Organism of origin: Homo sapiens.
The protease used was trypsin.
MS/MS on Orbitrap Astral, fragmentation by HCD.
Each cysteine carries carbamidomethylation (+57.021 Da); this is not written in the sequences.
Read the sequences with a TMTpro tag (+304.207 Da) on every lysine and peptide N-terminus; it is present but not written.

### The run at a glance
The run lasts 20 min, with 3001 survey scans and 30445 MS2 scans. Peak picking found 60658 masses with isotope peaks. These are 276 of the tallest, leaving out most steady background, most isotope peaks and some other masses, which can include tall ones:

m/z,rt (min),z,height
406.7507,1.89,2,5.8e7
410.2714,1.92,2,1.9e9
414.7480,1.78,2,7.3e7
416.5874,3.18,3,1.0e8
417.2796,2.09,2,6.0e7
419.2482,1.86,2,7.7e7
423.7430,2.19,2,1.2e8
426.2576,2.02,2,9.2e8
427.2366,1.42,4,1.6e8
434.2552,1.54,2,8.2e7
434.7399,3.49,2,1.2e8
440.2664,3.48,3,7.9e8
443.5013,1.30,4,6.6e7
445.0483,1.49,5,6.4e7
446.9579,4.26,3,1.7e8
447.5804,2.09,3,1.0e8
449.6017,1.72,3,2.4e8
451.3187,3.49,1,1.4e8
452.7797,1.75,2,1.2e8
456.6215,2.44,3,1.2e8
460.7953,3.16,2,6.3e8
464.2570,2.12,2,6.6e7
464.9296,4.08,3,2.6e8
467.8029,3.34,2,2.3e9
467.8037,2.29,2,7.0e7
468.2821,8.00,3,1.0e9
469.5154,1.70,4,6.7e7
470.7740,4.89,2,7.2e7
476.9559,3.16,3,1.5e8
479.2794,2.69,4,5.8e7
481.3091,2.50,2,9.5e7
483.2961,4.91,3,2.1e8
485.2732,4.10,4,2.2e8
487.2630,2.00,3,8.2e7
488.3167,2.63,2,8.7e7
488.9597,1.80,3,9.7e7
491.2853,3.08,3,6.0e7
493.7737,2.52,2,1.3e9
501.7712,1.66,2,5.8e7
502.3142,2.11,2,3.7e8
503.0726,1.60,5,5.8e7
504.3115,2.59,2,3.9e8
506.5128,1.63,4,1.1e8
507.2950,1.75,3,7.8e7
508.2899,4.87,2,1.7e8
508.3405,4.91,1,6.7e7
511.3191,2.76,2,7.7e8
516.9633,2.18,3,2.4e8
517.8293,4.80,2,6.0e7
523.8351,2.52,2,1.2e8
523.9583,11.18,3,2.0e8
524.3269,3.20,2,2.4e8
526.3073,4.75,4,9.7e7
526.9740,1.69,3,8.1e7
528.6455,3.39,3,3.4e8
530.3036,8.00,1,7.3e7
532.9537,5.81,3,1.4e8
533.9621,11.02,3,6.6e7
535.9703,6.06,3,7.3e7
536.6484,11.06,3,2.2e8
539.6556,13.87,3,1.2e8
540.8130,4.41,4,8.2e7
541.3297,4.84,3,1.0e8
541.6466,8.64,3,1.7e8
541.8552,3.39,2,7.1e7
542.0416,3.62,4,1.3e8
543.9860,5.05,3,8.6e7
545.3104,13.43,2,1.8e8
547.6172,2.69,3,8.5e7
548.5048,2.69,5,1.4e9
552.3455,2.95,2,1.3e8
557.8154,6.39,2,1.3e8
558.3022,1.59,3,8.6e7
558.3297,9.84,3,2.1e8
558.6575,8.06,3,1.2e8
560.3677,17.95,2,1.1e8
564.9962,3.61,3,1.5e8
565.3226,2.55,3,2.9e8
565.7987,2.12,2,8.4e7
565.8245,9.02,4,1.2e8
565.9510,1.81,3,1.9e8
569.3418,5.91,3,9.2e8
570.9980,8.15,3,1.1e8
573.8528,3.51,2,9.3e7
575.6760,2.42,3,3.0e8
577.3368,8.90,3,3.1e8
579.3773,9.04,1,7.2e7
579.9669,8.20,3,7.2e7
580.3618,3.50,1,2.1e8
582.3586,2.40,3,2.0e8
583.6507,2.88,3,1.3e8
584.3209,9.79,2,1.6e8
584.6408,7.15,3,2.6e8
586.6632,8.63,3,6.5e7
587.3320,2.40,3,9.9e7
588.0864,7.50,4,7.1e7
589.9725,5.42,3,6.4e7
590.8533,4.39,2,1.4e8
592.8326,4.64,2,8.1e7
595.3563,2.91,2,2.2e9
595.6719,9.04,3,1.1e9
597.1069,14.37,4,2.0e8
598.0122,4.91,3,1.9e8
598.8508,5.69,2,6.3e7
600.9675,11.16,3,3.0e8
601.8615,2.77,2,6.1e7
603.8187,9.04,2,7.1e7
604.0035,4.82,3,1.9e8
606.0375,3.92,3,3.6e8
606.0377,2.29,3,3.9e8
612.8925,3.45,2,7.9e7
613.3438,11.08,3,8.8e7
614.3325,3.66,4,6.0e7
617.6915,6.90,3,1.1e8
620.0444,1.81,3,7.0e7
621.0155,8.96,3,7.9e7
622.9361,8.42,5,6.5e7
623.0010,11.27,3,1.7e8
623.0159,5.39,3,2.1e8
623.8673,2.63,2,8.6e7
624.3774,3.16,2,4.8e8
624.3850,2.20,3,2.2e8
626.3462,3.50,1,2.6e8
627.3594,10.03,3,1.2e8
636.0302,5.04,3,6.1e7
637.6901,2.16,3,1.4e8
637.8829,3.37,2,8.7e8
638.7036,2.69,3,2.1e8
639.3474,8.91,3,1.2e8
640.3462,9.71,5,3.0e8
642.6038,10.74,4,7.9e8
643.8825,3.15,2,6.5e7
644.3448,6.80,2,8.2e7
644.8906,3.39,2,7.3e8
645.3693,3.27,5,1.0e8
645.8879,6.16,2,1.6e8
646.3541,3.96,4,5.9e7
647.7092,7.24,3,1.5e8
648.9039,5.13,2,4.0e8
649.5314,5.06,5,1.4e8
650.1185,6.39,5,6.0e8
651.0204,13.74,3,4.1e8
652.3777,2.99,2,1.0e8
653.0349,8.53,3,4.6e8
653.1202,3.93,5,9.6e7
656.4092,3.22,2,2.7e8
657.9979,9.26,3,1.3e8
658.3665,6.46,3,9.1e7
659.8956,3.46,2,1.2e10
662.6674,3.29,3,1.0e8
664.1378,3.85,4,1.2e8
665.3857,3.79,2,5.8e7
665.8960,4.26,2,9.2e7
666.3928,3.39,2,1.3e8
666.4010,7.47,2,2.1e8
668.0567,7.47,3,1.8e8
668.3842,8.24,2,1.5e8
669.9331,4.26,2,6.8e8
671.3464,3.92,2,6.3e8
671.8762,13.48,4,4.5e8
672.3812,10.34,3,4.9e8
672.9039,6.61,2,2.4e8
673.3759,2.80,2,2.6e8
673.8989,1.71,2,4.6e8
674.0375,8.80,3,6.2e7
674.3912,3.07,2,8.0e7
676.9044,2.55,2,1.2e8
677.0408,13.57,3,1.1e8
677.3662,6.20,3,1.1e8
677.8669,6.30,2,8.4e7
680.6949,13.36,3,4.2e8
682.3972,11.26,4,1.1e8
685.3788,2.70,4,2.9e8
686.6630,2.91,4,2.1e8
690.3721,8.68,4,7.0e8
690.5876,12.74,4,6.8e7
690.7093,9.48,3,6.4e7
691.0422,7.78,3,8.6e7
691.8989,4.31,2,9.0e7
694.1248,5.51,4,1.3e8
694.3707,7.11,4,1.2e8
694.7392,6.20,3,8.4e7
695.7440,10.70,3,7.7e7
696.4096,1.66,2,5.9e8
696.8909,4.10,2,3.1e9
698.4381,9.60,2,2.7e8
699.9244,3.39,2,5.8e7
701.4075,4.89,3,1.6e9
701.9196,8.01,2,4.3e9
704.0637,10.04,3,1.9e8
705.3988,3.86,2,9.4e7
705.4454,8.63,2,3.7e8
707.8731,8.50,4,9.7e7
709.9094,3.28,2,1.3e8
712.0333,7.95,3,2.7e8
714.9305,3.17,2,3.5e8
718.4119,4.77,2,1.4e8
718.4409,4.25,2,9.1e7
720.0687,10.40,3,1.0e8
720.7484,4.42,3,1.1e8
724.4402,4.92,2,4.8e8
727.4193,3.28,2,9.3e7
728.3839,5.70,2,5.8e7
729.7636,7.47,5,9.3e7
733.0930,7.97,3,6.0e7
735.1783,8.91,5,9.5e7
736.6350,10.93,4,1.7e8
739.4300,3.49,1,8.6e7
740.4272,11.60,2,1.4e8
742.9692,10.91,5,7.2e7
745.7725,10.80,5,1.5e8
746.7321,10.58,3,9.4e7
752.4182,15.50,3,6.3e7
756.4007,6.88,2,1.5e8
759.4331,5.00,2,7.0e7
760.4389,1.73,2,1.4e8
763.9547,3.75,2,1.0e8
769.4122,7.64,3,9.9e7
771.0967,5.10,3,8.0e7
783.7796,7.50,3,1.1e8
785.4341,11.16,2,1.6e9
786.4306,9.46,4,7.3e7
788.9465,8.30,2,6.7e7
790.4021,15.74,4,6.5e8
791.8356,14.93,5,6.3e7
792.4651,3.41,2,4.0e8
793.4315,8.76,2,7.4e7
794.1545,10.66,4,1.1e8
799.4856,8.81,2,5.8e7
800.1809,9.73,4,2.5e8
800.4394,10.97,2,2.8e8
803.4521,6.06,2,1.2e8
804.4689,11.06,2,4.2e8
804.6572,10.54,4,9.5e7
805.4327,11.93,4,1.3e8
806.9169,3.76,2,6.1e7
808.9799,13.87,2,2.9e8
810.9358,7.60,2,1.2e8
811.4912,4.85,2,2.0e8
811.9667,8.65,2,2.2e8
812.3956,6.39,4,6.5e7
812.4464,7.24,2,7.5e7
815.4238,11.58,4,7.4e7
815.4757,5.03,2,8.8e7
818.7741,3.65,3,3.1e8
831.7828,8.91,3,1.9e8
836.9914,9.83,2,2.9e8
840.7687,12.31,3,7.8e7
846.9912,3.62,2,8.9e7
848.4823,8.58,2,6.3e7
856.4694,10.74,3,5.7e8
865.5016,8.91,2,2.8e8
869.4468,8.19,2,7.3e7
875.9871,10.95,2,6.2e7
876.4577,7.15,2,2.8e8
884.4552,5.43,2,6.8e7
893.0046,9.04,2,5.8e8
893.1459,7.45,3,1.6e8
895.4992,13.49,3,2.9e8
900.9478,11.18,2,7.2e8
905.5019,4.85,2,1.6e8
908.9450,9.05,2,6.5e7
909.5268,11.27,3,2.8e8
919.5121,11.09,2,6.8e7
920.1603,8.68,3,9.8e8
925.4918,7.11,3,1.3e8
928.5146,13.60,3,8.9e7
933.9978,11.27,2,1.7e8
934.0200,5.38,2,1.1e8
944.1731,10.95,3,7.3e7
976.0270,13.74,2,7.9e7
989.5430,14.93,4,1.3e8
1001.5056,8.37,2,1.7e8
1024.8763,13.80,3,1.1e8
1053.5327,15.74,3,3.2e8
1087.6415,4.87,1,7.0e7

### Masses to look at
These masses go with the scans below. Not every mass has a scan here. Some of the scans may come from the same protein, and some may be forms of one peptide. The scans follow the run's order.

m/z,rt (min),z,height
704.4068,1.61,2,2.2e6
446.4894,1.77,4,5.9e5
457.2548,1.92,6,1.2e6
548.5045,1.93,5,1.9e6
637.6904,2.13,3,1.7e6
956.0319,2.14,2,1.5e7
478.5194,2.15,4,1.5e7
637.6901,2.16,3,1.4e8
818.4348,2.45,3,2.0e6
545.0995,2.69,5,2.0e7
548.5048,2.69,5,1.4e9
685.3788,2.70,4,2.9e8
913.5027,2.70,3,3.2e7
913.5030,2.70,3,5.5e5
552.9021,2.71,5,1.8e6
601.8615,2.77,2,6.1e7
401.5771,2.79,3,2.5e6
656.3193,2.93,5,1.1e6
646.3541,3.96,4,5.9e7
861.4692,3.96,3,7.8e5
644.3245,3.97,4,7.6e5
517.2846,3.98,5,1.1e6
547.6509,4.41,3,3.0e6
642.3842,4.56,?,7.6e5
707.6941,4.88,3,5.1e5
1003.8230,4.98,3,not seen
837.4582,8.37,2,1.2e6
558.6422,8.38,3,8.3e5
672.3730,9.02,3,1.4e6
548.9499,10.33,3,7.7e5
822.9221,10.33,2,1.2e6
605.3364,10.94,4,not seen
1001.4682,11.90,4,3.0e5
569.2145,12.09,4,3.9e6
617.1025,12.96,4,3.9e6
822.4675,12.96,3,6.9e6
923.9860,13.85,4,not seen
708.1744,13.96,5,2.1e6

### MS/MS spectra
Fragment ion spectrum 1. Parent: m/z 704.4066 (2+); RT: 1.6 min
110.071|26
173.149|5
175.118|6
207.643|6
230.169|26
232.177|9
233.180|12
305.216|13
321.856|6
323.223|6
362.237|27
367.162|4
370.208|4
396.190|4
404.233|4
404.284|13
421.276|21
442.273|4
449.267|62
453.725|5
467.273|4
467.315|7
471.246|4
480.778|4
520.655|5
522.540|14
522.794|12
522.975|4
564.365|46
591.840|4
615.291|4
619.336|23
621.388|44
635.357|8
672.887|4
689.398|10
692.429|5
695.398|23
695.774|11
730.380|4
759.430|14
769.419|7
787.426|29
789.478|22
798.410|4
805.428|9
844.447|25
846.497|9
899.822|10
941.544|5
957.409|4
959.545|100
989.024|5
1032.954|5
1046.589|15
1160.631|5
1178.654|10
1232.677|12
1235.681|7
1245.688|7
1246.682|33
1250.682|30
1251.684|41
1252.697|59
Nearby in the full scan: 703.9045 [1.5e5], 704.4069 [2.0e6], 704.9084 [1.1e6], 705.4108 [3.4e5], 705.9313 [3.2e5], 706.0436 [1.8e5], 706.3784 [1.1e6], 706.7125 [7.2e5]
Candidates:
- GSP[Oxidation]GPAGP[Oxidation]K 0.90
Marked peaks: whole tag = 305.216, b1+ = 362.237, internal P[Oxidation]GPAG = 396.190, a2+ = 421.276, b2+ = 449.267, y2+ = 564.365, b4+ = 619.336, y3+ = 621.388, y4+ = 692.429, prec-H2O++ = 695.398, a6+ = 759.430, b6-H2O+ = 769.419, b6+ = 787.426, y5+ = 789.478, b7+ = 844.447, y6+ = 846.497, y7+ = 959.545

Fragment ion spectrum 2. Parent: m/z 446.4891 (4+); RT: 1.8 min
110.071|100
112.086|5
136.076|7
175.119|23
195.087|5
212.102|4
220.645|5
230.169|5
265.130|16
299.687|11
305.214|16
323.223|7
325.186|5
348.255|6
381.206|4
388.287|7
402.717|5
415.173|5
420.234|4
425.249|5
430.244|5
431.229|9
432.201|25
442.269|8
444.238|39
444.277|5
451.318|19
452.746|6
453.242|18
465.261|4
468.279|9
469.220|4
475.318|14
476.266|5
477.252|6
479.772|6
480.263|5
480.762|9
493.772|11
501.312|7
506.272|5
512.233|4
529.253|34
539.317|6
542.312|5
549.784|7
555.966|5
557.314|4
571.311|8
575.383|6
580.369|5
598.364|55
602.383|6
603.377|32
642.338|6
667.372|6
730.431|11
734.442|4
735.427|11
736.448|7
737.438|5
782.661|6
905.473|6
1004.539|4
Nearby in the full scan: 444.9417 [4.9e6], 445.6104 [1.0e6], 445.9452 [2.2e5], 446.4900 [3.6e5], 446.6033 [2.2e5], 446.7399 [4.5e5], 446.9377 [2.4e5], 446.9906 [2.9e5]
Candidates:
- YAAGHTVHLPPCR 0.99
Marked peaks: imm. H = 110.071, imm. R-NH3 = 112.086, imm. Y = 136.076, y1+ = 175.119, internal GH = 195.087, y4++ = 265.130, whole tag = 305.214, b8+++ = 381.206, b5++ = 402.717, y3-NH3+ = 415.173, y7-NH3++ = 431.229, y3+ = 432.201, b6-H2O++ = 444.238, b6++ = 453.242, b1+ = 468.279, b7-H2O++ = 493.772, y4-NH3+ = 512.233, y4+ = 529.253, b2+ = 539.317, y9-H2O++ = 549.784, b8++ = 571.311, y5+ = 642.338, b4+ = 667.372, b6+ = 905.473, b7+ = 1004.539

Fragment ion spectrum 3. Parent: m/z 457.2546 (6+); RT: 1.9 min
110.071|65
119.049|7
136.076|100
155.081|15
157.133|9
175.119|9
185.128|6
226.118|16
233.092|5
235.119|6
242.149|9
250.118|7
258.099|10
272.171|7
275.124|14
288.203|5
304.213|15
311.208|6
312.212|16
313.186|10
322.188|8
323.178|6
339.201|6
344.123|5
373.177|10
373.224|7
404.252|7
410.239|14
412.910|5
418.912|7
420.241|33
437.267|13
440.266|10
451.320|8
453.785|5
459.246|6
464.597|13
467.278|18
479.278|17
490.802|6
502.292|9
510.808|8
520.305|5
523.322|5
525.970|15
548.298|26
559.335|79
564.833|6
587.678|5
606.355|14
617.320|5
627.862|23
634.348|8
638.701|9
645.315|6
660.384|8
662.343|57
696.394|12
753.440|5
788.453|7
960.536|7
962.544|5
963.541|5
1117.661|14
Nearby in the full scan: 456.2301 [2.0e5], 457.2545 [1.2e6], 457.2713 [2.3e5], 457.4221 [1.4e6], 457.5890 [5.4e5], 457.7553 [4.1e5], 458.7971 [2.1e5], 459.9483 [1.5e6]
Candidates:
- DQNYPGAIAIHHPNVAEKR 0.99
Marked peaks: imm. H = 110.071, imm. Y = 136.076, internal PG = 155.081, internal AI-CO = 157.133, y1+ = 175.119, internal AI = 185.128, internal PGA = 226.118, internal HP = 235.119, internal GAI = 242.149, internal HH = 275.124, y2++ = 304.213, internal GAIA = 313.186, internal AIH = 322.188, internal PGAI = 339.201, y7+++ = 373.224, y4++ = 404.252, internal PGAIA = 410.239, y8+++ = 418.912, b1+ = 420.241, y5++ = 453.785, internal AIHH = 459.246, y9+++ = 464.597, y10+++ = 502.292, y6++ = 510.808, a2+ = 520.305, internal PGAIAI = 523.322, y11+++ = 525.970, b2+ = 548.298, y7++ = 559.335, y14+++ = 606.355, y8++ = 627.862, a3+ = 634.348, y15+++ = 638.701, b3-NH3+ = 645.315, b3+ = 662.343, y9++ = 696.394, y11++ = 788.453, y7+ = 1117.661

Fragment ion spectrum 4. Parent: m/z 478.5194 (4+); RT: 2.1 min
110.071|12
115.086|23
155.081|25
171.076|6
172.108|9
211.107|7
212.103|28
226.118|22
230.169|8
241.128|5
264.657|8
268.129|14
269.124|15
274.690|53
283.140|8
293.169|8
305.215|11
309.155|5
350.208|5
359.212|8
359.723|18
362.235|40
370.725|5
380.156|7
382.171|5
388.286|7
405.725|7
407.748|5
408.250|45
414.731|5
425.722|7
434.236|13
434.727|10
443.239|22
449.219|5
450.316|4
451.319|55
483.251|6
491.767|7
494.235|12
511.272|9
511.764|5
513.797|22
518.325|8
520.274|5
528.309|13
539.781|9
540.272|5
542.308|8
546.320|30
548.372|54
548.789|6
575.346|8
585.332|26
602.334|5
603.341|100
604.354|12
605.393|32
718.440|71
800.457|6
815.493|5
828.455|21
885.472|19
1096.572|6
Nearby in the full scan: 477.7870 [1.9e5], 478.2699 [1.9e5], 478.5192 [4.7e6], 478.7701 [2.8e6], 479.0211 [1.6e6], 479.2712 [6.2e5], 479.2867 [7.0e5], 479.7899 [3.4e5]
Candidates:
- GPSGPQGPGGPP[Oxidation]GPK 0.90
Marked peaks: internal GP = 155.081, internal P[Oxidation]G = 171.076, internal PP[Oxidation] = 211.107, internal GPG = 212.103, internal PQ = 226.118, internal GPP[Oxidation] = 268.129, internal GPGG = 269.124, y2++ = 274.690, internal GPQ = 283.140, whole tag = 305.215, internal PGGP = 309.155, y4++ = 359.723, b1+ = 362.235, y5++ = 408.250, y1+ = 451.319, internal PQGPGG = 494.235, y8++ = 513.797, a3+ = 518.325, b3-H2O+ = 528.309, y9++ = 542.308, b3+ = 546.320, y2+ = 548.372, a4+ = 575.346, b4-H2O+ = 585.332, b4+ = 603.341, y3+ = 605.393, y4+ = 718.440, a6+ = 800.457, y5+ = 815.493, b6+ = 828.455, b7+ = 885.472, b10+ = 1096.572

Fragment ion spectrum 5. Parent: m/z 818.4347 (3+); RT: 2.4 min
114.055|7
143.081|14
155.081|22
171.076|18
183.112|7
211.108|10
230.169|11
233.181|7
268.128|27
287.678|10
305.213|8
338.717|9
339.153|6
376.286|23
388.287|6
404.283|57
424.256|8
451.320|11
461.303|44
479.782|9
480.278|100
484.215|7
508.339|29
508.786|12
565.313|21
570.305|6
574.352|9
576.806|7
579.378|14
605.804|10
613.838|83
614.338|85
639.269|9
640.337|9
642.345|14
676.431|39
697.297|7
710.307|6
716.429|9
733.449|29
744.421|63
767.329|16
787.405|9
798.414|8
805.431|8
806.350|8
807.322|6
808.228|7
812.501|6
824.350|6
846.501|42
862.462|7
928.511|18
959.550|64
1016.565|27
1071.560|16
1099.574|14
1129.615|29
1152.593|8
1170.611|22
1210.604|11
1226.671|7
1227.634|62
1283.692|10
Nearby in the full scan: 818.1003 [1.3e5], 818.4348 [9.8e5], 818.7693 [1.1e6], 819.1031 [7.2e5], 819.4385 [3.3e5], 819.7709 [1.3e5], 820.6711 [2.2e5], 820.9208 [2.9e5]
Candidates:
- VGP[Oxidation]P[Oxidation]GPSGNAGPP[Oxidation]GP[Oxidation]P[Oxidation]GPAGK 0.75
- something else 0.25
Marked peaks: internal GP[Oxidation]-CO = 143.081, internal GP = 155.081, internal GP[Oxidation] = 171.076, internal PP[Oxidation]-CO = 183.112, internal PP[Oxidation] = 211.108, internal P[Oxidation]GP = 268.128, whole tag = 305.213, y4++ = 338.717, a1+ = 376.286, b1+ = 404.283, y1+ = 451.320, b2+ = 461.303, y7++ = 480.278, internal PSGNAG = 484.215, y2+ = 508.339, y8++ = 508.786, y9++ = 565.313, b3+ = 574.352, y3+ = 579.378, y10++ = 613.838, y10++ M+1 = 614.338, y11++ = 642.345, y4+ = 676.431, y5-NH3+ = 716.429, y5+ = 733.449, b5+ = 744.421, y6+ = 846.501, b7+ = 928.511, y7+ = 959.550, y8+ = 1016.565, b9+ = 1099.574, y9+ = 1129.615, b10-H2O+ = 1152.593, b10+ = 1170.611, b11-NH3+ = 1210.604, y10+ = 1226.671, b11+ = 1227.634, y11+ = 1283.692

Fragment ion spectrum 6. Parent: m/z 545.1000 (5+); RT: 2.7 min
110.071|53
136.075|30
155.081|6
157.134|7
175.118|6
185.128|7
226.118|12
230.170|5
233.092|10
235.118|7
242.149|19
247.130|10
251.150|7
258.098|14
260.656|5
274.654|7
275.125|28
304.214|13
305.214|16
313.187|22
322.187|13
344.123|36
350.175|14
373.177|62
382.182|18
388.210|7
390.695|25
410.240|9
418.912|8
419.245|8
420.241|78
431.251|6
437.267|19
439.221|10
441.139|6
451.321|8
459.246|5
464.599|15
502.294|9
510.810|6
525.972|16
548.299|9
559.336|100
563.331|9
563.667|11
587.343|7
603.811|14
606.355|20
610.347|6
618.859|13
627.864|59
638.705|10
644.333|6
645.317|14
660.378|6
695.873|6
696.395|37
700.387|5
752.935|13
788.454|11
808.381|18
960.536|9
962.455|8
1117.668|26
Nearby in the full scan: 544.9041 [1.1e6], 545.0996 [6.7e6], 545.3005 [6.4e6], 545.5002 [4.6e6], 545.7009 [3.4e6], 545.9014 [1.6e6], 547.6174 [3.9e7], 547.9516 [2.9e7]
Against scan 3, this peptide measures about 17.02 Da lighter. Recurring here: scan 3's y8+++, y9++, y9+++, y10+++, y11++, y11+++, y14+++ and y15+++. Moved by the same mass: that scan's b3+ to 645.317.
Candidates:
- DQN[Ammonia-loss]YPGAIAIHHPNVAEKR 0.75
- something else 0.25
Marked peaks: imm. H = 110.071, imm. Y = 136.075, internal PG = 155.081, internal AI-CO = 157.134, y1+ = 175.118, internal AI = 185.128, internal PGA = 226.118, internal HP = 235.118, internal GAI = 242.149, internal HH-CO = 247.130, internal IH = 251.150, internal HH = 275.125, y2++ = 304.214, whole tag = 305.214, internal GAIA = 313.187, internal AIH = 322.187, internal IHH = 388.210, internal PGAIA = 410.240, y8+++ = 418.912, y8+++ M+1 = 419.245, b1+ = 420.241, internal AIHH = 459.246, y9+++ = 464.599, y10+++ = 502.294, y6++ = 510.810, y11+++ = 525.972, b2+ = 548.299, y7++ = 559.336, y12+++ = 563.667, y13+++ = 587.343, y14+++ = 606.355, y8-H2O++ = 618.859, y8++ = 627.864, y15+++ = 638.705, b3+ = 645.317, y9++ = 696.395, y10++ = 752.935, y11++ = 788.454, b4+ = 808.381, b6+ = 962.455, y7+ = 1117.668

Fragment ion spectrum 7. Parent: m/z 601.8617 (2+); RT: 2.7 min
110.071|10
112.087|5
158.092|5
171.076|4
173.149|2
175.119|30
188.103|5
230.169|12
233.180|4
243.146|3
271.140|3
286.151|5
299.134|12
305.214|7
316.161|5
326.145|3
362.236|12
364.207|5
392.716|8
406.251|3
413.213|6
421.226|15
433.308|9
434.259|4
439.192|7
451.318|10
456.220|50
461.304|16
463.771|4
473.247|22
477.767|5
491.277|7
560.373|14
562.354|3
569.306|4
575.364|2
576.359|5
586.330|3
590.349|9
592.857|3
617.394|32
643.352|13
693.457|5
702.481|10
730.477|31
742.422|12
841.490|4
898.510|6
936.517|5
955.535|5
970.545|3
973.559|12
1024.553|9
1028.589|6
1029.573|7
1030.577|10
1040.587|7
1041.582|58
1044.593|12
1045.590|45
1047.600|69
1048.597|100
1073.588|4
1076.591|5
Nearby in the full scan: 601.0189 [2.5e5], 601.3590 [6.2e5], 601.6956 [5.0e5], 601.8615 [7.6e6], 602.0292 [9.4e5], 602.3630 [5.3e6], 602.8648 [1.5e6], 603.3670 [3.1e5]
Candidates:
- GVVGLP[Oxidation]GQR 0.75
- something else 0.25
Marked peaks: imm. R-NH3 = 112.087, y1-NH3+ = 158.092, y1+ = 175.119, y2-NH3+ = 286.151, internal P[Oxidation]GQ = 299.134, whole tag = 305.214, b1+ = 362.236, a2+ = 433.308, y4-NH3+ = 456.220, b2+ = 461.304, y4+ = 473.247, b3+ = 560.373, y5-NH3+ = 569.306, y5+ = 586.330, prec-H2O++ = 592.857, b4+ = 617.394, y6+ = 643.352, a5+ = 702.481, b5+ = 730.477, y7+ = 742.422, y8+ = 841.490

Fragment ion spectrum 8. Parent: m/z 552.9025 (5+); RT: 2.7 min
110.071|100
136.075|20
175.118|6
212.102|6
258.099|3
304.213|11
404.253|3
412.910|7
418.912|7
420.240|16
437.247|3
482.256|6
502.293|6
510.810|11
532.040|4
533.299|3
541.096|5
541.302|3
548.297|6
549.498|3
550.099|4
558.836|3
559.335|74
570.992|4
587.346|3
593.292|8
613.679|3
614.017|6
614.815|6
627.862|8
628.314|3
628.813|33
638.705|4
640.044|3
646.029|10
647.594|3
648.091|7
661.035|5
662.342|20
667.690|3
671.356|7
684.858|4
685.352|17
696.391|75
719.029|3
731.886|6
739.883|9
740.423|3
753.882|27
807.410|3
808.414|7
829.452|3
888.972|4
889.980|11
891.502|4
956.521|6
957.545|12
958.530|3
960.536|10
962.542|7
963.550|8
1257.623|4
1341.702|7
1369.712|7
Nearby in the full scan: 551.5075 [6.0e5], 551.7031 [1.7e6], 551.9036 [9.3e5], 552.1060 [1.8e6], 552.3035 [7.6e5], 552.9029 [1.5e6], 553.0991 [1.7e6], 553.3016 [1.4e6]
Candidates: unidentified

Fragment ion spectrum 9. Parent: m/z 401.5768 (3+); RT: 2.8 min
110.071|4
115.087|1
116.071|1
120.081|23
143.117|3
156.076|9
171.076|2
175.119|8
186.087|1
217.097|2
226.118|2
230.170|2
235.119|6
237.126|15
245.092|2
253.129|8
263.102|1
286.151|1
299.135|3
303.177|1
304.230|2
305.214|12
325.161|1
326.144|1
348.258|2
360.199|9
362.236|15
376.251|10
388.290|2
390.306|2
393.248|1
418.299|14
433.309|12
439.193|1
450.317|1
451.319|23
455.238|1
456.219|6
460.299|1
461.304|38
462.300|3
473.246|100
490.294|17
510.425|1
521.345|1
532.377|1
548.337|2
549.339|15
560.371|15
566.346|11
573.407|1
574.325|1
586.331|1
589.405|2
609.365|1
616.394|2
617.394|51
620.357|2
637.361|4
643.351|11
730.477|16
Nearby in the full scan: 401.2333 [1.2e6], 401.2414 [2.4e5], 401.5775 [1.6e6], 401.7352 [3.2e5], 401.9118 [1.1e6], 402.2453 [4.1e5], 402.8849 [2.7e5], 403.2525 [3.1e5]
Candidates:
- GVVGLP[Oxidation]GQR 0.90
Marked peaks: internal P[Oxidation]G = 171.076, y1+ = 175.119, internal GQ = 186.087, y4++ = 237.126, y2-NH3+ = 286.151, internal P[Oxidation]GQ = 299.135, y2+ = 303.177, whole tag = 305.214, y3+ = 360.199, b1+ = 362.236, a2+ = 433.309, y4-H2O+ = 455.238, y4-NH3+ = 456.219, b2+ = 461.304, y4+ = 473.246, a3+ = 532.377, b3+ = 560.371, y5+ = 586.331, b4+ = 617.394, y6+ = 643.351, b5+ = 730.477

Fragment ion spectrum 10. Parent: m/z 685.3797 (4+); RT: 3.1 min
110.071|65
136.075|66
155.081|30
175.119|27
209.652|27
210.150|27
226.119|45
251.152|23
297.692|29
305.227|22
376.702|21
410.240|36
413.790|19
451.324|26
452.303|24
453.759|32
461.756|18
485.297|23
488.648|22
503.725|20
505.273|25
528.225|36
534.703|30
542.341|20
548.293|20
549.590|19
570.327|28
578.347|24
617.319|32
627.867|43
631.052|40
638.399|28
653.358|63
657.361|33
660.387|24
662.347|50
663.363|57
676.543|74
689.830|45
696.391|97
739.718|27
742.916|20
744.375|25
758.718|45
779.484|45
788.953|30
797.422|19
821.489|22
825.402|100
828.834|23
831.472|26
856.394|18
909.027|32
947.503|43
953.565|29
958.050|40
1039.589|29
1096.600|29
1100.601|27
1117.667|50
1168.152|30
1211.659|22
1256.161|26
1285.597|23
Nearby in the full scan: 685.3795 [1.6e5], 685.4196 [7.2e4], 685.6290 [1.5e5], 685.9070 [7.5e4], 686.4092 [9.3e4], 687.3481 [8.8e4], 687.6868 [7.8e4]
The same neutral mass as scan 3, in a different charge state. The peaks in common include that scan's b2+, b3+, y1+, y7+, y8++ and y9++.
Candidates:
- DQNYPGAIAIHHPNVAEKR 0.90
Marked peaks: imm. H = 110.071, imm. Y = 136.075, y1+ = 175.119, internal PGA = 226.119, internal PGAIA = 410.240, b2+ = 548.293, y8++ = 627.867, b3+ = 662.347, y9++ = 696.391, b4+ = 825.402, y14++ = 909.027, y7+ = 1117.667

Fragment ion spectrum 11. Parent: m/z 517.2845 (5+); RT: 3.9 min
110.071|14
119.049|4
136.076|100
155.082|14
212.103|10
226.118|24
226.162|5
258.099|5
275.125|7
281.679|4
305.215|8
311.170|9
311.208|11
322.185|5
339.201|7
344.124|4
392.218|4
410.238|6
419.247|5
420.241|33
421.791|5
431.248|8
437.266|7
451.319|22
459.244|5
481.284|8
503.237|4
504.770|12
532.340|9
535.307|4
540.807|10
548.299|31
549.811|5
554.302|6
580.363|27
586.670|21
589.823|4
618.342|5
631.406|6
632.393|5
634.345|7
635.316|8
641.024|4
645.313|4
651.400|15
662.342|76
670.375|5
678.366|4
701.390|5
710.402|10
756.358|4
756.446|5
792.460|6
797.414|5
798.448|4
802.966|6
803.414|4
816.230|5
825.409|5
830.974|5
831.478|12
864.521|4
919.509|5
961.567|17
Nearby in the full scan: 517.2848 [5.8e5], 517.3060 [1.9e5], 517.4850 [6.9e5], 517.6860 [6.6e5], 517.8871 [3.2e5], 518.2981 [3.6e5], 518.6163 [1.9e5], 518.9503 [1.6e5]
Relative to scan 3, this peptide measures about 156.10 Da lighter. The peaks in common include scan 3's b1+, b2+ and b3+. Moved by the same mass, divided by the ion's charge: scan 3's y2++ to 226.162 (y1++ here), y7+ to 961.567 (y6+ here), y7++ to 481.284 (y6++ here), y8++ to 549.811 (y7++ here), y9++ to 618.342 (y8++ here).
Candidates:
- DQNYPGAIAIHHPNVAEK 0.99
Marked peaks: imm. H = 110.071, imm. Y = 136.076, internal PG = 155.082, internal PN = 212.103, internal PGA = 226.118, y1++ = 226.162, internal HH = 275.125, y2-H2O++ = 281.679, whole tag = 305.215, internal PNV = 311.170, internal AIH = 322.185, internal PGAI = 339.201, internal PGAIA = 410.238, b1+ = 420.241, y1+ = 451.319, internal AIHH = 459.244, y6++ = 481.284, y12+++ = 535.307, y7-H2O++ = 540.807, b2+ = 548.299, y7++ = 549.811, y2+ = 580.363, y14+++ = 586.670, y8++ = 618.342, a3+ = 634.345, y15+++ = 641.024, b3-NH3+ = 645.313, y3+ = 651.400, b3+ = 662.342, y10-H2O++ = 701.390, y10++ = 710.402, a4+ = 797.414, b4+ = 825.409, y13++ = 830.974, y5+ = 864.521, y6+ = 961.567

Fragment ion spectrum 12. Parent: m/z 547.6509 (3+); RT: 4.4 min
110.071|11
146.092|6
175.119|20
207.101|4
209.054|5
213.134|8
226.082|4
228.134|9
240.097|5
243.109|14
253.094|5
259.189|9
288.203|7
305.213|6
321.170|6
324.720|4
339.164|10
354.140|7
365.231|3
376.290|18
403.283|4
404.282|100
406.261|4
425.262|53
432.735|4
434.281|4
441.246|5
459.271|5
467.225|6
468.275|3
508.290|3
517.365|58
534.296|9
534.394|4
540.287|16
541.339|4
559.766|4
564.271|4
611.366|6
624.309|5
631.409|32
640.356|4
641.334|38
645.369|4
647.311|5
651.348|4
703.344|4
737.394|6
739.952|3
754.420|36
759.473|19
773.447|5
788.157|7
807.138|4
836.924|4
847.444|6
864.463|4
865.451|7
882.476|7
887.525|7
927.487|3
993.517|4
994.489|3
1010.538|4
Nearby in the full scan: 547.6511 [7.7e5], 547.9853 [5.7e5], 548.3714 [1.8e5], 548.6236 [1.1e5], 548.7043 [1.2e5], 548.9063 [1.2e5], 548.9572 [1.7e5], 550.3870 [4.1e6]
Candidates:
- VLNQQLTN[Deamidated]HIR 0.99
Marked peaks: imm. H = 110.071, y1+ = 175.119, y3++ = 213.134, internal LN = 228.134, internal NQ = 243.109, internal N[Deamidated]H = 253.094, y2+ = 288.203, whole tag = 305.213, y5++ = 321.170, internal TN[Deamidated]H = 354.140, a1+ = 376.290, b1+ = 404.282, y3+ = 425.262, y7-H2O++ = 432.735, internal LTN[Deamidated]H = 467.225, b2+ = 517.365, y4+ = 540.287, y5-NH3+ = 624.309, b3+ = 631.409, y5+ = 641.334, y6-NH3+ = 737.394, y6+ = 754.420, b4+ = 759.473, y7-H2O+ = 864.463, y7-NH3+ = 865.451, y7+ = 882.476, b5+ = 887.525, y8-NH3+ = 993.517, y8+ = 1010.538

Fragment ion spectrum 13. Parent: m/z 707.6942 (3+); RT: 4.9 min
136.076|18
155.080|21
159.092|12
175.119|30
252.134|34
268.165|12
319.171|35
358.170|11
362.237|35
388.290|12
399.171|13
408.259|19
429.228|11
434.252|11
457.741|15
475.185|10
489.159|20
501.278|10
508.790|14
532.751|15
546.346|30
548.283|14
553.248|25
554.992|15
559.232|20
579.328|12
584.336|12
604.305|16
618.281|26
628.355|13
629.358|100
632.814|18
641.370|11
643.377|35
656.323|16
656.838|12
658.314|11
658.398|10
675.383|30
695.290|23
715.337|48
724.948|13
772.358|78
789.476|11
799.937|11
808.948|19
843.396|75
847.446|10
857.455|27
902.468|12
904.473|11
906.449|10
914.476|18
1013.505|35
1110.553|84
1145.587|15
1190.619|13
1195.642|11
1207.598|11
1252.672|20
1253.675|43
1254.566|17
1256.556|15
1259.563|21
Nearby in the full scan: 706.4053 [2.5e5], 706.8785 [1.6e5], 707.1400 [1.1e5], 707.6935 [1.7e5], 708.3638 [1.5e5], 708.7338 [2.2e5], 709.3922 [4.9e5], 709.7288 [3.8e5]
Candidates:
- GPP[Oxidation]GPMGPPGLAGPP[Oxidation]GESGR 0.70
- something else 0.30
Marked peaks: internal GP = 155.080, y1+ = 175.119, internal GPP = 252.134, internal PGL = 268.165, y3+ = 319.171, y7++ = 358.170, b1+ = 362.237, internal P[Oxidation]GPM = 399.171, y13++ = 604.305, y6+ = 618.281, b4+ = 629.358, y14++ = 632.814, y7+ = 715.337, y8+ = 772.358, y9+ = 843.396, b6+ = 857.455, b7+ = 914.476, y11+ = 1013.505, y12+ = 1110.553, y13+ = 1207.598

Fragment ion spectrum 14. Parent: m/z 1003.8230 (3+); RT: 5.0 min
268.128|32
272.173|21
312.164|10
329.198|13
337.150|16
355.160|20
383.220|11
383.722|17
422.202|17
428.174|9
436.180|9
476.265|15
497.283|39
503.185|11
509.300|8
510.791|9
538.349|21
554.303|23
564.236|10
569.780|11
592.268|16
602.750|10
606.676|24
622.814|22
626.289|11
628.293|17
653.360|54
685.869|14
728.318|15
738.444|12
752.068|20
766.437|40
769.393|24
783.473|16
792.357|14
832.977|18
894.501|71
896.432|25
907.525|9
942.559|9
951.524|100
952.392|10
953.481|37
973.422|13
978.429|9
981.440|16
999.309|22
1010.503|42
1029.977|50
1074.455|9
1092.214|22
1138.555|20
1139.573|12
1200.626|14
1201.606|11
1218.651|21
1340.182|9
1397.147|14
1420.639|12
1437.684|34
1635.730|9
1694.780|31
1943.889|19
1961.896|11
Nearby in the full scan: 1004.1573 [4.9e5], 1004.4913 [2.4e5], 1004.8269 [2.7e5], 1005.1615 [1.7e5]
Candidates:
- GFSGLQGPP[Oxidation]GPP[Oxidation]GSP[Oxidation]GEQGPSGASGPAGPR 0.70
- something else 0.30
Marked peaks: internal GPP[Oxidation] = 268.128, y2+ = 272.173, y3-NH3+ = 312.164, y3+ = 329.198, internal PP[Oxidation]GS = 355.160, y5+ = 497.283, b2+ = 509.300, y6+ = 554.303, y13++ = 569.780, b4+ = 653.360, a5+ = 738.444, b5+ = 766.437, y9+ = 769.393, b6+ = 894.501, y20++ = 896.432, b7+ = 951.524, y11+ = 953.481, y22++ = 981.440, y12+ = 1010.503, y23++ = 1029.977, y13+ = 1138.555, b10-H2O+ = 1200.626, b10-NH3+ = 1201.606, b10+ = 1218.651, y16-NH3+ = 1420.639, y16+ = 1437.684, y19+ = 1694.780, y22-H2O+ = 1943.889, y22+ = 1961.896

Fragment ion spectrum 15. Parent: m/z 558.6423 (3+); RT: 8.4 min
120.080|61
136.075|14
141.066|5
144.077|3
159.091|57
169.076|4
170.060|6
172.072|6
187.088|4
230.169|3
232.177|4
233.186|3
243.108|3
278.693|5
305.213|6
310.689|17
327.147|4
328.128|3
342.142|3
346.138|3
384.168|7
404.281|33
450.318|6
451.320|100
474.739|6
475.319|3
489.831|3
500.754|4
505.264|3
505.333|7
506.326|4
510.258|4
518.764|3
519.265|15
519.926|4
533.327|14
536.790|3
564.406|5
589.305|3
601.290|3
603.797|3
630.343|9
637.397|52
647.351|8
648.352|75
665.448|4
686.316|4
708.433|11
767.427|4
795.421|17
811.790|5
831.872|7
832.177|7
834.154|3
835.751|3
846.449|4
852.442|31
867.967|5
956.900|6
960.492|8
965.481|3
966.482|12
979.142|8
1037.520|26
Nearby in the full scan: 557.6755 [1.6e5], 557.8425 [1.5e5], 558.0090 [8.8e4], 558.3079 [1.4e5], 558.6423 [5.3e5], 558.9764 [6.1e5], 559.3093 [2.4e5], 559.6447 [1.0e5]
Candidates:
- VEDFGNAWK 0.99
Marked peaks: imm. F = 120.080, internal GN-CO = 144.077, imm. W = 159.091, internal GN = 172.072, internal GNA = 243.108, whole tag = 305.213, y2-NH3++ = 310.689, b1+ = 404.281, y1+ = 451.320, a2+ = 505.333, b2+ = 533.327, b3-H2O+ = 630.343, y2+ = 637.397, b3+ = 648.352, y3+ = 708.433, a4+ = 767.427, b4+ = 795.421, b5+ = 852.442, b6+ = 966.482, b7+ = 1037.520

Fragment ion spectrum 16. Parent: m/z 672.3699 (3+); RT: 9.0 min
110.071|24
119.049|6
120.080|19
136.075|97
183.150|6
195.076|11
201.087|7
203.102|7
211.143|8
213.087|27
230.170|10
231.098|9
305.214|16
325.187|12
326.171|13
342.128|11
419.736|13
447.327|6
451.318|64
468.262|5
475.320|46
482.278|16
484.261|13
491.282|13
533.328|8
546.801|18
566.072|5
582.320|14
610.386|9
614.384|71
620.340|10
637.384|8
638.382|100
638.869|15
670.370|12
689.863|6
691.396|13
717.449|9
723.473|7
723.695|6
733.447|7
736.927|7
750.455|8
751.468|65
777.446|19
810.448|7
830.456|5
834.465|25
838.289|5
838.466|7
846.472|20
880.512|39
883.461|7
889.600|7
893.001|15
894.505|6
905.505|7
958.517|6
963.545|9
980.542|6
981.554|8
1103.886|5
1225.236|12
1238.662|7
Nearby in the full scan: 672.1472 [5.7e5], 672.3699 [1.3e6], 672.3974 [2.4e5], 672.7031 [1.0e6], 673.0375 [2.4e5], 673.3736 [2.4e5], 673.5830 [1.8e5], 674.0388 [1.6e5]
Candidates:
- GLYLETEAGYYK 0.99
Marked peaks: imm. Y = 136.075, internal EA = 201.087, internal ET-CO = 203.102, internal ET-H2O = 213.087, internal ET = 231.098, whole tag = 305.214, a2+ = 447.327, y1+ = 451.318, b2+ = 475.320, a3+ = 610.386, y2+ = 614.384, b3+ = 638.382, a4+ = 723.473, b4+ = 751.468, y3+ = 777.446, y4+ = 834.465, b5+ = 880.512, y5+ = 905.505, b6-H2O+ = 963.545, b6+ = 981.554, b9+ = 1238.662

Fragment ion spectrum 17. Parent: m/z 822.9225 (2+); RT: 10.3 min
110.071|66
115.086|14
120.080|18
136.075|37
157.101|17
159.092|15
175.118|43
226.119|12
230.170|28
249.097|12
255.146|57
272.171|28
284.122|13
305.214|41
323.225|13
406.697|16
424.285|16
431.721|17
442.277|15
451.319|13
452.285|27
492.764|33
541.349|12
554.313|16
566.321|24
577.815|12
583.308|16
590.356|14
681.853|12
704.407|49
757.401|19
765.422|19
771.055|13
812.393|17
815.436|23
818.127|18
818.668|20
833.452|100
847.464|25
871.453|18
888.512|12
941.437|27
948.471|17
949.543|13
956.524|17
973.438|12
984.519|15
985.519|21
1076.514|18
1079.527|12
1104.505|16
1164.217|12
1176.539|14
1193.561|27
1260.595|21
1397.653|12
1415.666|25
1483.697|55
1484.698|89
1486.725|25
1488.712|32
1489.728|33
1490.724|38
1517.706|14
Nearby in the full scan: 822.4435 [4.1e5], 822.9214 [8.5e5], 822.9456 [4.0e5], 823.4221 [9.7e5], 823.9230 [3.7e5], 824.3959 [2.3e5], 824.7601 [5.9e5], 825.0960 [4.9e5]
Candidates:
- FNMDEYVGLPR 0.99
Marked peaks: imm. F = 120.080, imm. Y = 136.075, y1+ = 175.118, y2-NH3+ = 255.146, y2+ = 272.171, whole tag = 305.214, a1+ = 424.285, y4+ = 442.277, b1+ = 452.285, y5+ = 541.349, b2+ = 566.321, y6+ = 704.407, b4+ = 812.393, y7-H2O+ = 815.436, y7+ = 833.452, b5+ = 941.437, y8+ = 948.471, y9+ = 1079.527, b6+ = 1104.505, y10-NH3+ = 1176.539, y10+ = 1193.561, b8+ = 1260.595

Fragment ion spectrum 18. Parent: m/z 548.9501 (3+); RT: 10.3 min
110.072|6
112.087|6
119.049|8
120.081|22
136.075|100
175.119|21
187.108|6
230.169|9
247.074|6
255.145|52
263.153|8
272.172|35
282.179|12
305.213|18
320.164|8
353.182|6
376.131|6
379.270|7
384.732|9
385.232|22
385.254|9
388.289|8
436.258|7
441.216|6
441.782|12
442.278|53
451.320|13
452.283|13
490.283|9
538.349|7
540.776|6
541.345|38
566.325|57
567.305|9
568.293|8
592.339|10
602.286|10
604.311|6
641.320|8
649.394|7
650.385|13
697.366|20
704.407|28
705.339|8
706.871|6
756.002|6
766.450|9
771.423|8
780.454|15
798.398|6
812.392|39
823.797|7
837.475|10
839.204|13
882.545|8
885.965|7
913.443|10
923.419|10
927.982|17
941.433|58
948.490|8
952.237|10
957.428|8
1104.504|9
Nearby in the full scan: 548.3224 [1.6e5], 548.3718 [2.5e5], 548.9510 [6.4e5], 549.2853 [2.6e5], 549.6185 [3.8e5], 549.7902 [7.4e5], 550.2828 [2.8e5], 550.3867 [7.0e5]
Same neutral mass as scan 17, in a different charge state and at about the same time. Recurring here: that scan's b4+, b5+, b6+, y1+, y2+, y4+, y5+ and y6+.
Candidates:
- FNMDEYVGLPR 0.99
Marked peaks: imm. R-NH3 = 112.087, imm. F = 120.081, imm. Y = 136.075, y1+ = 175.119, internal MD = 247.074, y2-NH3+ = 255.145, y2+ = 272.172, whole tag = 305.213, y3+ = 385.254, y4+ = 442.278, b1+ = 452.283, y5+ = 541.345, b2+ = 566.325, b3+ = 697.366, y6+ = 704.407, b4+ = 812.392, a5+ = 913.443, b5-H2O+ = 923.419, b5+ = 941.433, b6+ = 1104.504

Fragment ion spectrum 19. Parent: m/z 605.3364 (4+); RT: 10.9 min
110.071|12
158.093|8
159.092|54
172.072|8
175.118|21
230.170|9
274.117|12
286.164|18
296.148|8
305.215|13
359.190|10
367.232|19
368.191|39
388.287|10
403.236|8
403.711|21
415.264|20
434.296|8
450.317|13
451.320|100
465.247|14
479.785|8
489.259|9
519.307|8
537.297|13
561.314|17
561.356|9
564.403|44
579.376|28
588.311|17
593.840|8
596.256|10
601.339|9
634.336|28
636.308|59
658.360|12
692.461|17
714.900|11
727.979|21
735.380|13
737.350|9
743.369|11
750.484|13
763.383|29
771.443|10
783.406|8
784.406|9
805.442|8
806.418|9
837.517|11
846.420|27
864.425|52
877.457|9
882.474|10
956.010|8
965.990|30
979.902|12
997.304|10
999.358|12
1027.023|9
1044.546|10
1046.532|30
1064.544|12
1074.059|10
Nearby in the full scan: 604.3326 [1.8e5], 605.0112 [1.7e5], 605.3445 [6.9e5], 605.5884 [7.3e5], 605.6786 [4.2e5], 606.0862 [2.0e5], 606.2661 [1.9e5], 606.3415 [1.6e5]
Candidates:
- CGNVAAILELDEHLQK 0.99
Marked peaks: imm. H = 110.071, whole tag = 305.215, y4++ = 415.264, y1-NH3+ = 434.296, y1+ = 451.320, b1+ = 465.247, y5++ = 479.785, y6++ = 537.297, y2+ = 579.376, y7++ = 593.840, b3+ = 636.308, y8++ = 658.360, y3+ = 692.461, y9++ = 714.900, b4+ = 735.380, y10++ = 771.443, b5+ = 806.418, b6+ = 877.457

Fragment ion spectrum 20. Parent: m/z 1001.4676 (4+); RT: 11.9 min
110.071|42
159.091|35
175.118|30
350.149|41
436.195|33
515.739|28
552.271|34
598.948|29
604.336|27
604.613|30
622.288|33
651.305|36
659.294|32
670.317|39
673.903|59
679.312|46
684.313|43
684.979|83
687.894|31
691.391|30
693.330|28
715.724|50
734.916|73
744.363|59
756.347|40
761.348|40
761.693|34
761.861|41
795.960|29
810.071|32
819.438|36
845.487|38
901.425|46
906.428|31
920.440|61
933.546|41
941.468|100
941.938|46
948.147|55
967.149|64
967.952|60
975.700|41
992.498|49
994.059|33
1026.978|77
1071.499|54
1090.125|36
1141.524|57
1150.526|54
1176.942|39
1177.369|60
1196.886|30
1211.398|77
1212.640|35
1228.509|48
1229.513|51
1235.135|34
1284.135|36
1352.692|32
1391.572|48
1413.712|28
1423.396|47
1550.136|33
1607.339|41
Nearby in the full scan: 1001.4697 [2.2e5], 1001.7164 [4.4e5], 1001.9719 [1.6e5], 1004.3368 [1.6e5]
Candidates:
- MYFLTAHHCGMGTASTAASIVVYWNYQNSTCR picked at isotope +1 0.90
Marked peaks: imm. H = 110.071, imm. W = 159.091, y1+ = 175.118, y3+ = 436.195, b13+++ = 604.613, b10++ = 761.861, b14++ = 941.938, b16-H2O++ = 1026.978, b17++ = 1071.499, b19-H2O++ = 1141.524, b19++ = 1150.526, y9+ = 1228.509, y9+ M+1 = 1229.513, y10+ = 1391.572

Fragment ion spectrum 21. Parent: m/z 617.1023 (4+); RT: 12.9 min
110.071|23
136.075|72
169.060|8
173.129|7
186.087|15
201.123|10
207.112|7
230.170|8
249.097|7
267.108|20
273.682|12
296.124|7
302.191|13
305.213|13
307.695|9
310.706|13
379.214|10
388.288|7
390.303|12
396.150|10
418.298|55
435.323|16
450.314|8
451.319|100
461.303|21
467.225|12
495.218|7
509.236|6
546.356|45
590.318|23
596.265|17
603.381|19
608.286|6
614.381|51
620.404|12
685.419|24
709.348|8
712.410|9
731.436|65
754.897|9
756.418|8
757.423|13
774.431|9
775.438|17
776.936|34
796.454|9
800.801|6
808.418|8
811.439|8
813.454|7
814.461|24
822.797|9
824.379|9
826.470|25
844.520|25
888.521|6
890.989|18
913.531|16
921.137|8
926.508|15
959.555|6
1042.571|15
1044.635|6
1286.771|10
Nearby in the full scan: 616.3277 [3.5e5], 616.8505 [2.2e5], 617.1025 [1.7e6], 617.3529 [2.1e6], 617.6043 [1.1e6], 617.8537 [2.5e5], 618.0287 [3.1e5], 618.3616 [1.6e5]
Candidates:
- LQGQLLSIEHEVEAYK 0.99
Marked peaks: imm. H = 110.071, imm. Y = 136.075, internal LS-CO = 173.129, internal QG = 186.087, internal LS = 201.123, internal EH-H2O = 249.097, internal EH = 267.108, whole tag = 305.213, y2++ = 307.695, a1+ = 390.303, internal EHE = 396.150, b1+ = 418.298, y1+ = 451.319, internal SIEH = 467.225, internal EHEV = 495.218, internal IEHE = 509.236, b2+ = 546.356, y7++ = 590.318, b3+ = 603.381, y2+ = 614.381, y3+ = 685.419, b10++ = 712.410, b4+ = 731.436, y10++ = 754.897, b11++ = 776.936, y4-H2O+ = 796.454, y11++ = 811.439, y4+ = 814.461, b12++ = 826.470, b5+ = 844.520, b13++ = 890.989, y5+ = 913.531, b14++ = 926.508, y6+ = 1042.571, b7+ = 1044.635, b9+ = 1286.771

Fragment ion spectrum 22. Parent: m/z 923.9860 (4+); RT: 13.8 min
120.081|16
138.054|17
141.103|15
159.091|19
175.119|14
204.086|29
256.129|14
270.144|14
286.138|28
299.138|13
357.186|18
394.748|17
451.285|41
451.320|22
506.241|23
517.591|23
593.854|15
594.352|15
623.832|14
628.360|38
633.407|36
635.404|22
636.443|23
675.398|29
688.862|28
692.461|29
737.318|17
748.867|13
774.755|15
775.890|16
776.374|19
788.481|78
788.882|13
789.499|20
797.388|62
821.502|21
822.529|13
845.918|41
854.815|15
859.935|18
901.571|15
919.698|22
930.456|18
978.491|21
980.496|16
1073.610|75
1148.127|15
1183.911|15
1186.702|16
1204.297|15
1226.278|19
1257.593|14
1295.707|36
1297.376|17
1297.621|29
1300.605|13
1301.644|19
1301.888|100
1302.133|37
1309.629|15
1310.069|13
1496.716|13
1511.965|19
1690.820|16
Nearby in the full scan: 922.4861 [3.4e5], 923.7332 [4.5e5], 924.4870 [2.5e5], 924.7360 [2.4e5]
Candidates:
- EALGIIGDISTATVSTPAPPPVDDSWIQ[Deamidated]HSRR picked at isotope +1 0.80
- something else 0.20
Marked peaks: imm. W = 159.091, y1+ = 175.119, internal TPA = 270.144, internal IGD = 286.138, b4+ = 675.398, y12++ = 748.867, b5+ = 788.481, y13-NH3++ = 788.882, y13++ = 797.388, y14++ = 845.918, b6+ = 901.571, y17++ = 980.496, b8+ = 1073.610, b9+ = 1186.702, y10+ = 1300.605, y24-NH3++ = 1301.644, y12+ = 1496.716, y14+ = 1690.820

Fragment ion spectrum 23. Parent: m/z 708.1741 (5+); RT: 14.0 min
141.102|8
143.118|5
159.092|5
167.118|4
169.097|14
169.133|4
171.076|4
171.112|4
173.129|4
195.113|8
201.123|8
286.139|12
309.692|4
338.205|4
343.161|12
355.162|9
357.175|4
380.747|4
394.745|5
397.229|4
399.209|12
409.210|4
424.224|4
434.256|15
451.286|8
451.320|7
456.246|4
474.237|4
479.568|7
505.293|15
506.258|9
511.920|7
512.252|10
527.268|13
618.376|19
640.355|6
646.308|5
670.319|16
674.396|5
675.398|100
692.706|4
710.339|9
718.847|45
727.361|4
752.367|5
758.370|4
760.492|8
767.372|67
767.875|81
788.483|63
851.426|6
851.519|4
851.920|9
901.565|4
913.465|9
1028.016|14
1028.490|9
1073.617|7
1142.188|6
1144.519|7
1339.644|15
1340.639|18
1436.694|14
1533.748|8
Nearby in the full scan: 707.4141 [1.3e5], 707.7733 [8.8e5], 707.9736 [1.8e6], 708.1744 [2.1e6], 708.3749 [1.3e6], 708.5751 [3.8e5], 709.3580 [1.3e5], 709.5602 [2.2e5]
Candidates:
- EALGIIGDISTATVSTPAPPPVDDSWIQHSR picked at isotope +2 0.99
Marked peaks: internal PA-CO = 141.102, internal LG-CO = 143.118, imm. W = 159.092, internal PP-CO = 167.118, internal PA = 169.097, internal LG = 171.112, internal IS-CO = 173.129, internal PP = 195.113, internal IS = 201.123, internal IGD = 286.139, internal STPA = 357.175, y3+ = 399.209, internal PPVD = 409.210, b1+ = 434.256, y12+++ = 479.568, b2+ = 505.293, internal PPPVD = 506.258, y13+++ = 511.920, y13+++ M+1 = 512.252, y4+ = 527.268, b3+ = 618.376, y5+ = 640.355, y11++ = 670.319, b4+ = 675.398, y12-NH3++ = 710.339, y12++ = 718.847, y13-H2O++ = 758.370, a5+ = 760.492, y13++ = 767.372, y13++ M+1 = 767.875, b5+ = 788.483, y15++ = 851.426, y15++ M+1 = 851.920, b6+ = 901.565, y7+ = 913.465, y8+ = 1028.490, b8+ = 1073.617, y11+ = 1339.644, y11+ M+1 = 1340.639, y12+ = 1436.694, y13+ = 1533.748

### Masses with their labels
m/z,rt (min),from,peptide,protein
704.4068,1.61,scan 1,GSP[Oxidation]GPAGP[Oxidation]K,COL1A1
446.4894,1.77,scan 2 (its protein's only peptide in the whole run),YAAGHTVHLPPCR,FBLN2 (rests on one peptide)
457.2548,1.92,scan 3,DQNYPGAIAIHHPNVAEKR,"Protease 1 (P15636) of Achromobacter lyticus, a contaminant"
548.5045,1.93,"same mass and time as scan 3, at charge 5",DQNYPGAIAIHHPNVAEKR,"Protease 1 (P15636) of Achromobacter lyticus, a contaminant"
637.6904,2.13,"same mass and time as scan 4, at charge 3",GPSGPQGPGGPP[Oxidation]GPK,COL1A1
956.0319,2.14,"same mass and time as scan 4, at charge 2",GPSGPQGPGGPP[Oxidation]GPK,COL1A1
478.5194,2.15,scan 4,GPSGPQGPGGPP[Oxidation]GPK,COL1A1
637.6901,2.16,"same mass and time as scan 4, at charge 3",GPSGPQGPGGPP[Oxidation]GPK,COL1A1
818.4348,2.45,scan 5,VGP[Oxidation]P[Oxidation]GPSGNAGPP[Oxidation]GP[Oxidation]P[Oxidation]GPAGK (uncertain),"COL1A1, if the peptide is right"
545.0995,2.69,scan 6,DQN[Ammonia-loss]YPGAIAIHHPNVAEKR (uncertain),"Protease 1 (P15636) of Achromobacter lyticus, a contaminant, if the peptide is right"
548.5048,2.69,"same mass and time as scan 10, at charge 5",DQNYPGAIAIHHPNVAEKR,"Protease 1 (P15636) of Achromobacter lyticus, a contaminant"
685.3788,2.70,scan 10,DQNYPGAIAIHHPNVAEKR,"Protease 1 (P15636) of Achromobacter lyticus, a contaminant"
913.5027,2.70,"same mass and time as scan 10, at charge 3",DQNYPGAIAIHHPNVAEKR,"Protease 1 (P15636) of Achromobacter lyticus, a contaminant"
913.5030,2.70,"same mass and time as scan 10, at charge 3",DQNYPGAIAIHHPNVAEKR,"Protease 1 (P15636) of Achromobacter lyticus, a contaminant"
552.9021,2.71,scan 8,unlabelled,-
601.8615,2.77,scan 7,GVVGLP[Oxidation]GQR (uncertain),"COL1A1, if the peptide is right"
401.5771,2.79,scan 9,GVVGLP[Oxidation]GQR,COL1A1
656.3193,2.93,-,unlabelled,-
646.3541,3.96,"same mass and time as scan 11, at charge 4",DQNYPGAIAIHHPNVAEK,"Protease 1 (P15636) of Achromobacter lyticus, a contaminant"
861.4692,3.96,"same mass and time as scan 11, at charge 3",DQNYPGAIAIHHPNVAEK,"Protease 1 (P15636) of Achromobacter lyticus, a contaminant"
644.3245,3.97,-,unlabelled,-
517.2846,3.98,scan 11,DQNYPGAIAIHHPNVAEK,"Protease 1 (P15636) of Achromobacter lyticus, a contaminant"
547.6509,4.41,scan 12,VLNQQLTN[Deamidated]HIR,DNM3 (or a close relative)
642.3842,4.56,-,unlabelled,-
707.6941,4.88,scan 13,GPP[Oxidation]GPMGPPGLAGPP[Oxidation]GESGR (uncertain),"COL1A1, if the peptide is right"
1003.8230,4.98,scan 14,GFSGLQGPP[Oxidation]GPP[Oxidation]GSP[Oxidation]GEQGPSGASGPAGPR (uncertain),"COL1A1, if the peptide is right"
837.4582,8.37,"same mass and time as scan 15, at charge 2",VEDFGNAWK,VWF
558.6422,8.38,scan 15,VEDFGNAWK,VWF
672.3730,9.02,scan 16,GLYLETEAGYYK,VWF
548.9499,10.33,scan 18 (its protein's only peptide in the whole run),FNMDEYVGLPR,GNPDA1 (or a close relative) (rests on one peptide)
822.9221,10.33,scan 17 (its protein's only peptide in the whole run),FNMDEYVGLPR,GNPDA1 (or a close relative) (rests on one peptide)
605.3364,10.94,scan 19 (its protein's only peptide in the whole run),CGNVAAILELDEHLQK,PPP4C (rests on one peptide)
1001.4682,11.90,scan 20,MYFLTAHHCGMGTASTAASIVVYWNYQNSTCR picked at isotope +1,"Protease 1 (P15636) of Achromobacter lyticus, a contaminant"
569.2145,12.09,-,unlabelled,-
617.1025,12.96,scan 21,LQGQLLSIEHEVEAYK,DNM3
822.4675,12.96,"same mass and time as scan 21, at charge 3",LQGQLLSIEHEVEAYK,DNM3
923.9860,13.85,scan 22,EALGIIGDISTATVSTPAPPPVDDSWIQ[Deamidated]HSRR picked at isotope +1 (uncertain),"DNM3, if the peptide is right"
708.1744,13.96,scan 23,EALGIIGDISTATVSTPAPPPVDDSWIQHSR picked at isotope +2,DNM3

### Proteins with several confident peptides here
- Scans 1, 4 and 9: 3 peptides of Collagen alpha-1(I) chain (COL1A1, P02452). These scans cover residues 416-430, 512-520 and 959-967 of its 1464 residues. Scans 5, 7, 13 and 14 may belong here too.
- Scans 3, 10, 11 and 20: 3 peptides of Protease 1 (P15636, Achromobacter lyticus), a common contaminant. These scans cover residues 255-286 and 343-361 of its 653 residues. Scan 6 may belong here too.
- Scans 12, 21 and 23: 3 peptides of Dynamin-3 (DNM3, Q9UQ16). These scans cover residues 280-290, 300-315 and 737-767 of its 869 residues. 1 of the peptides could also come from a close relative. Scan 22 may belong here too.
- Scans 15 and 16: 2 peptides of von Willebrand factor (VWF, P04275). These scans cover residues 117-128 and 546-554 of its 2813 residues.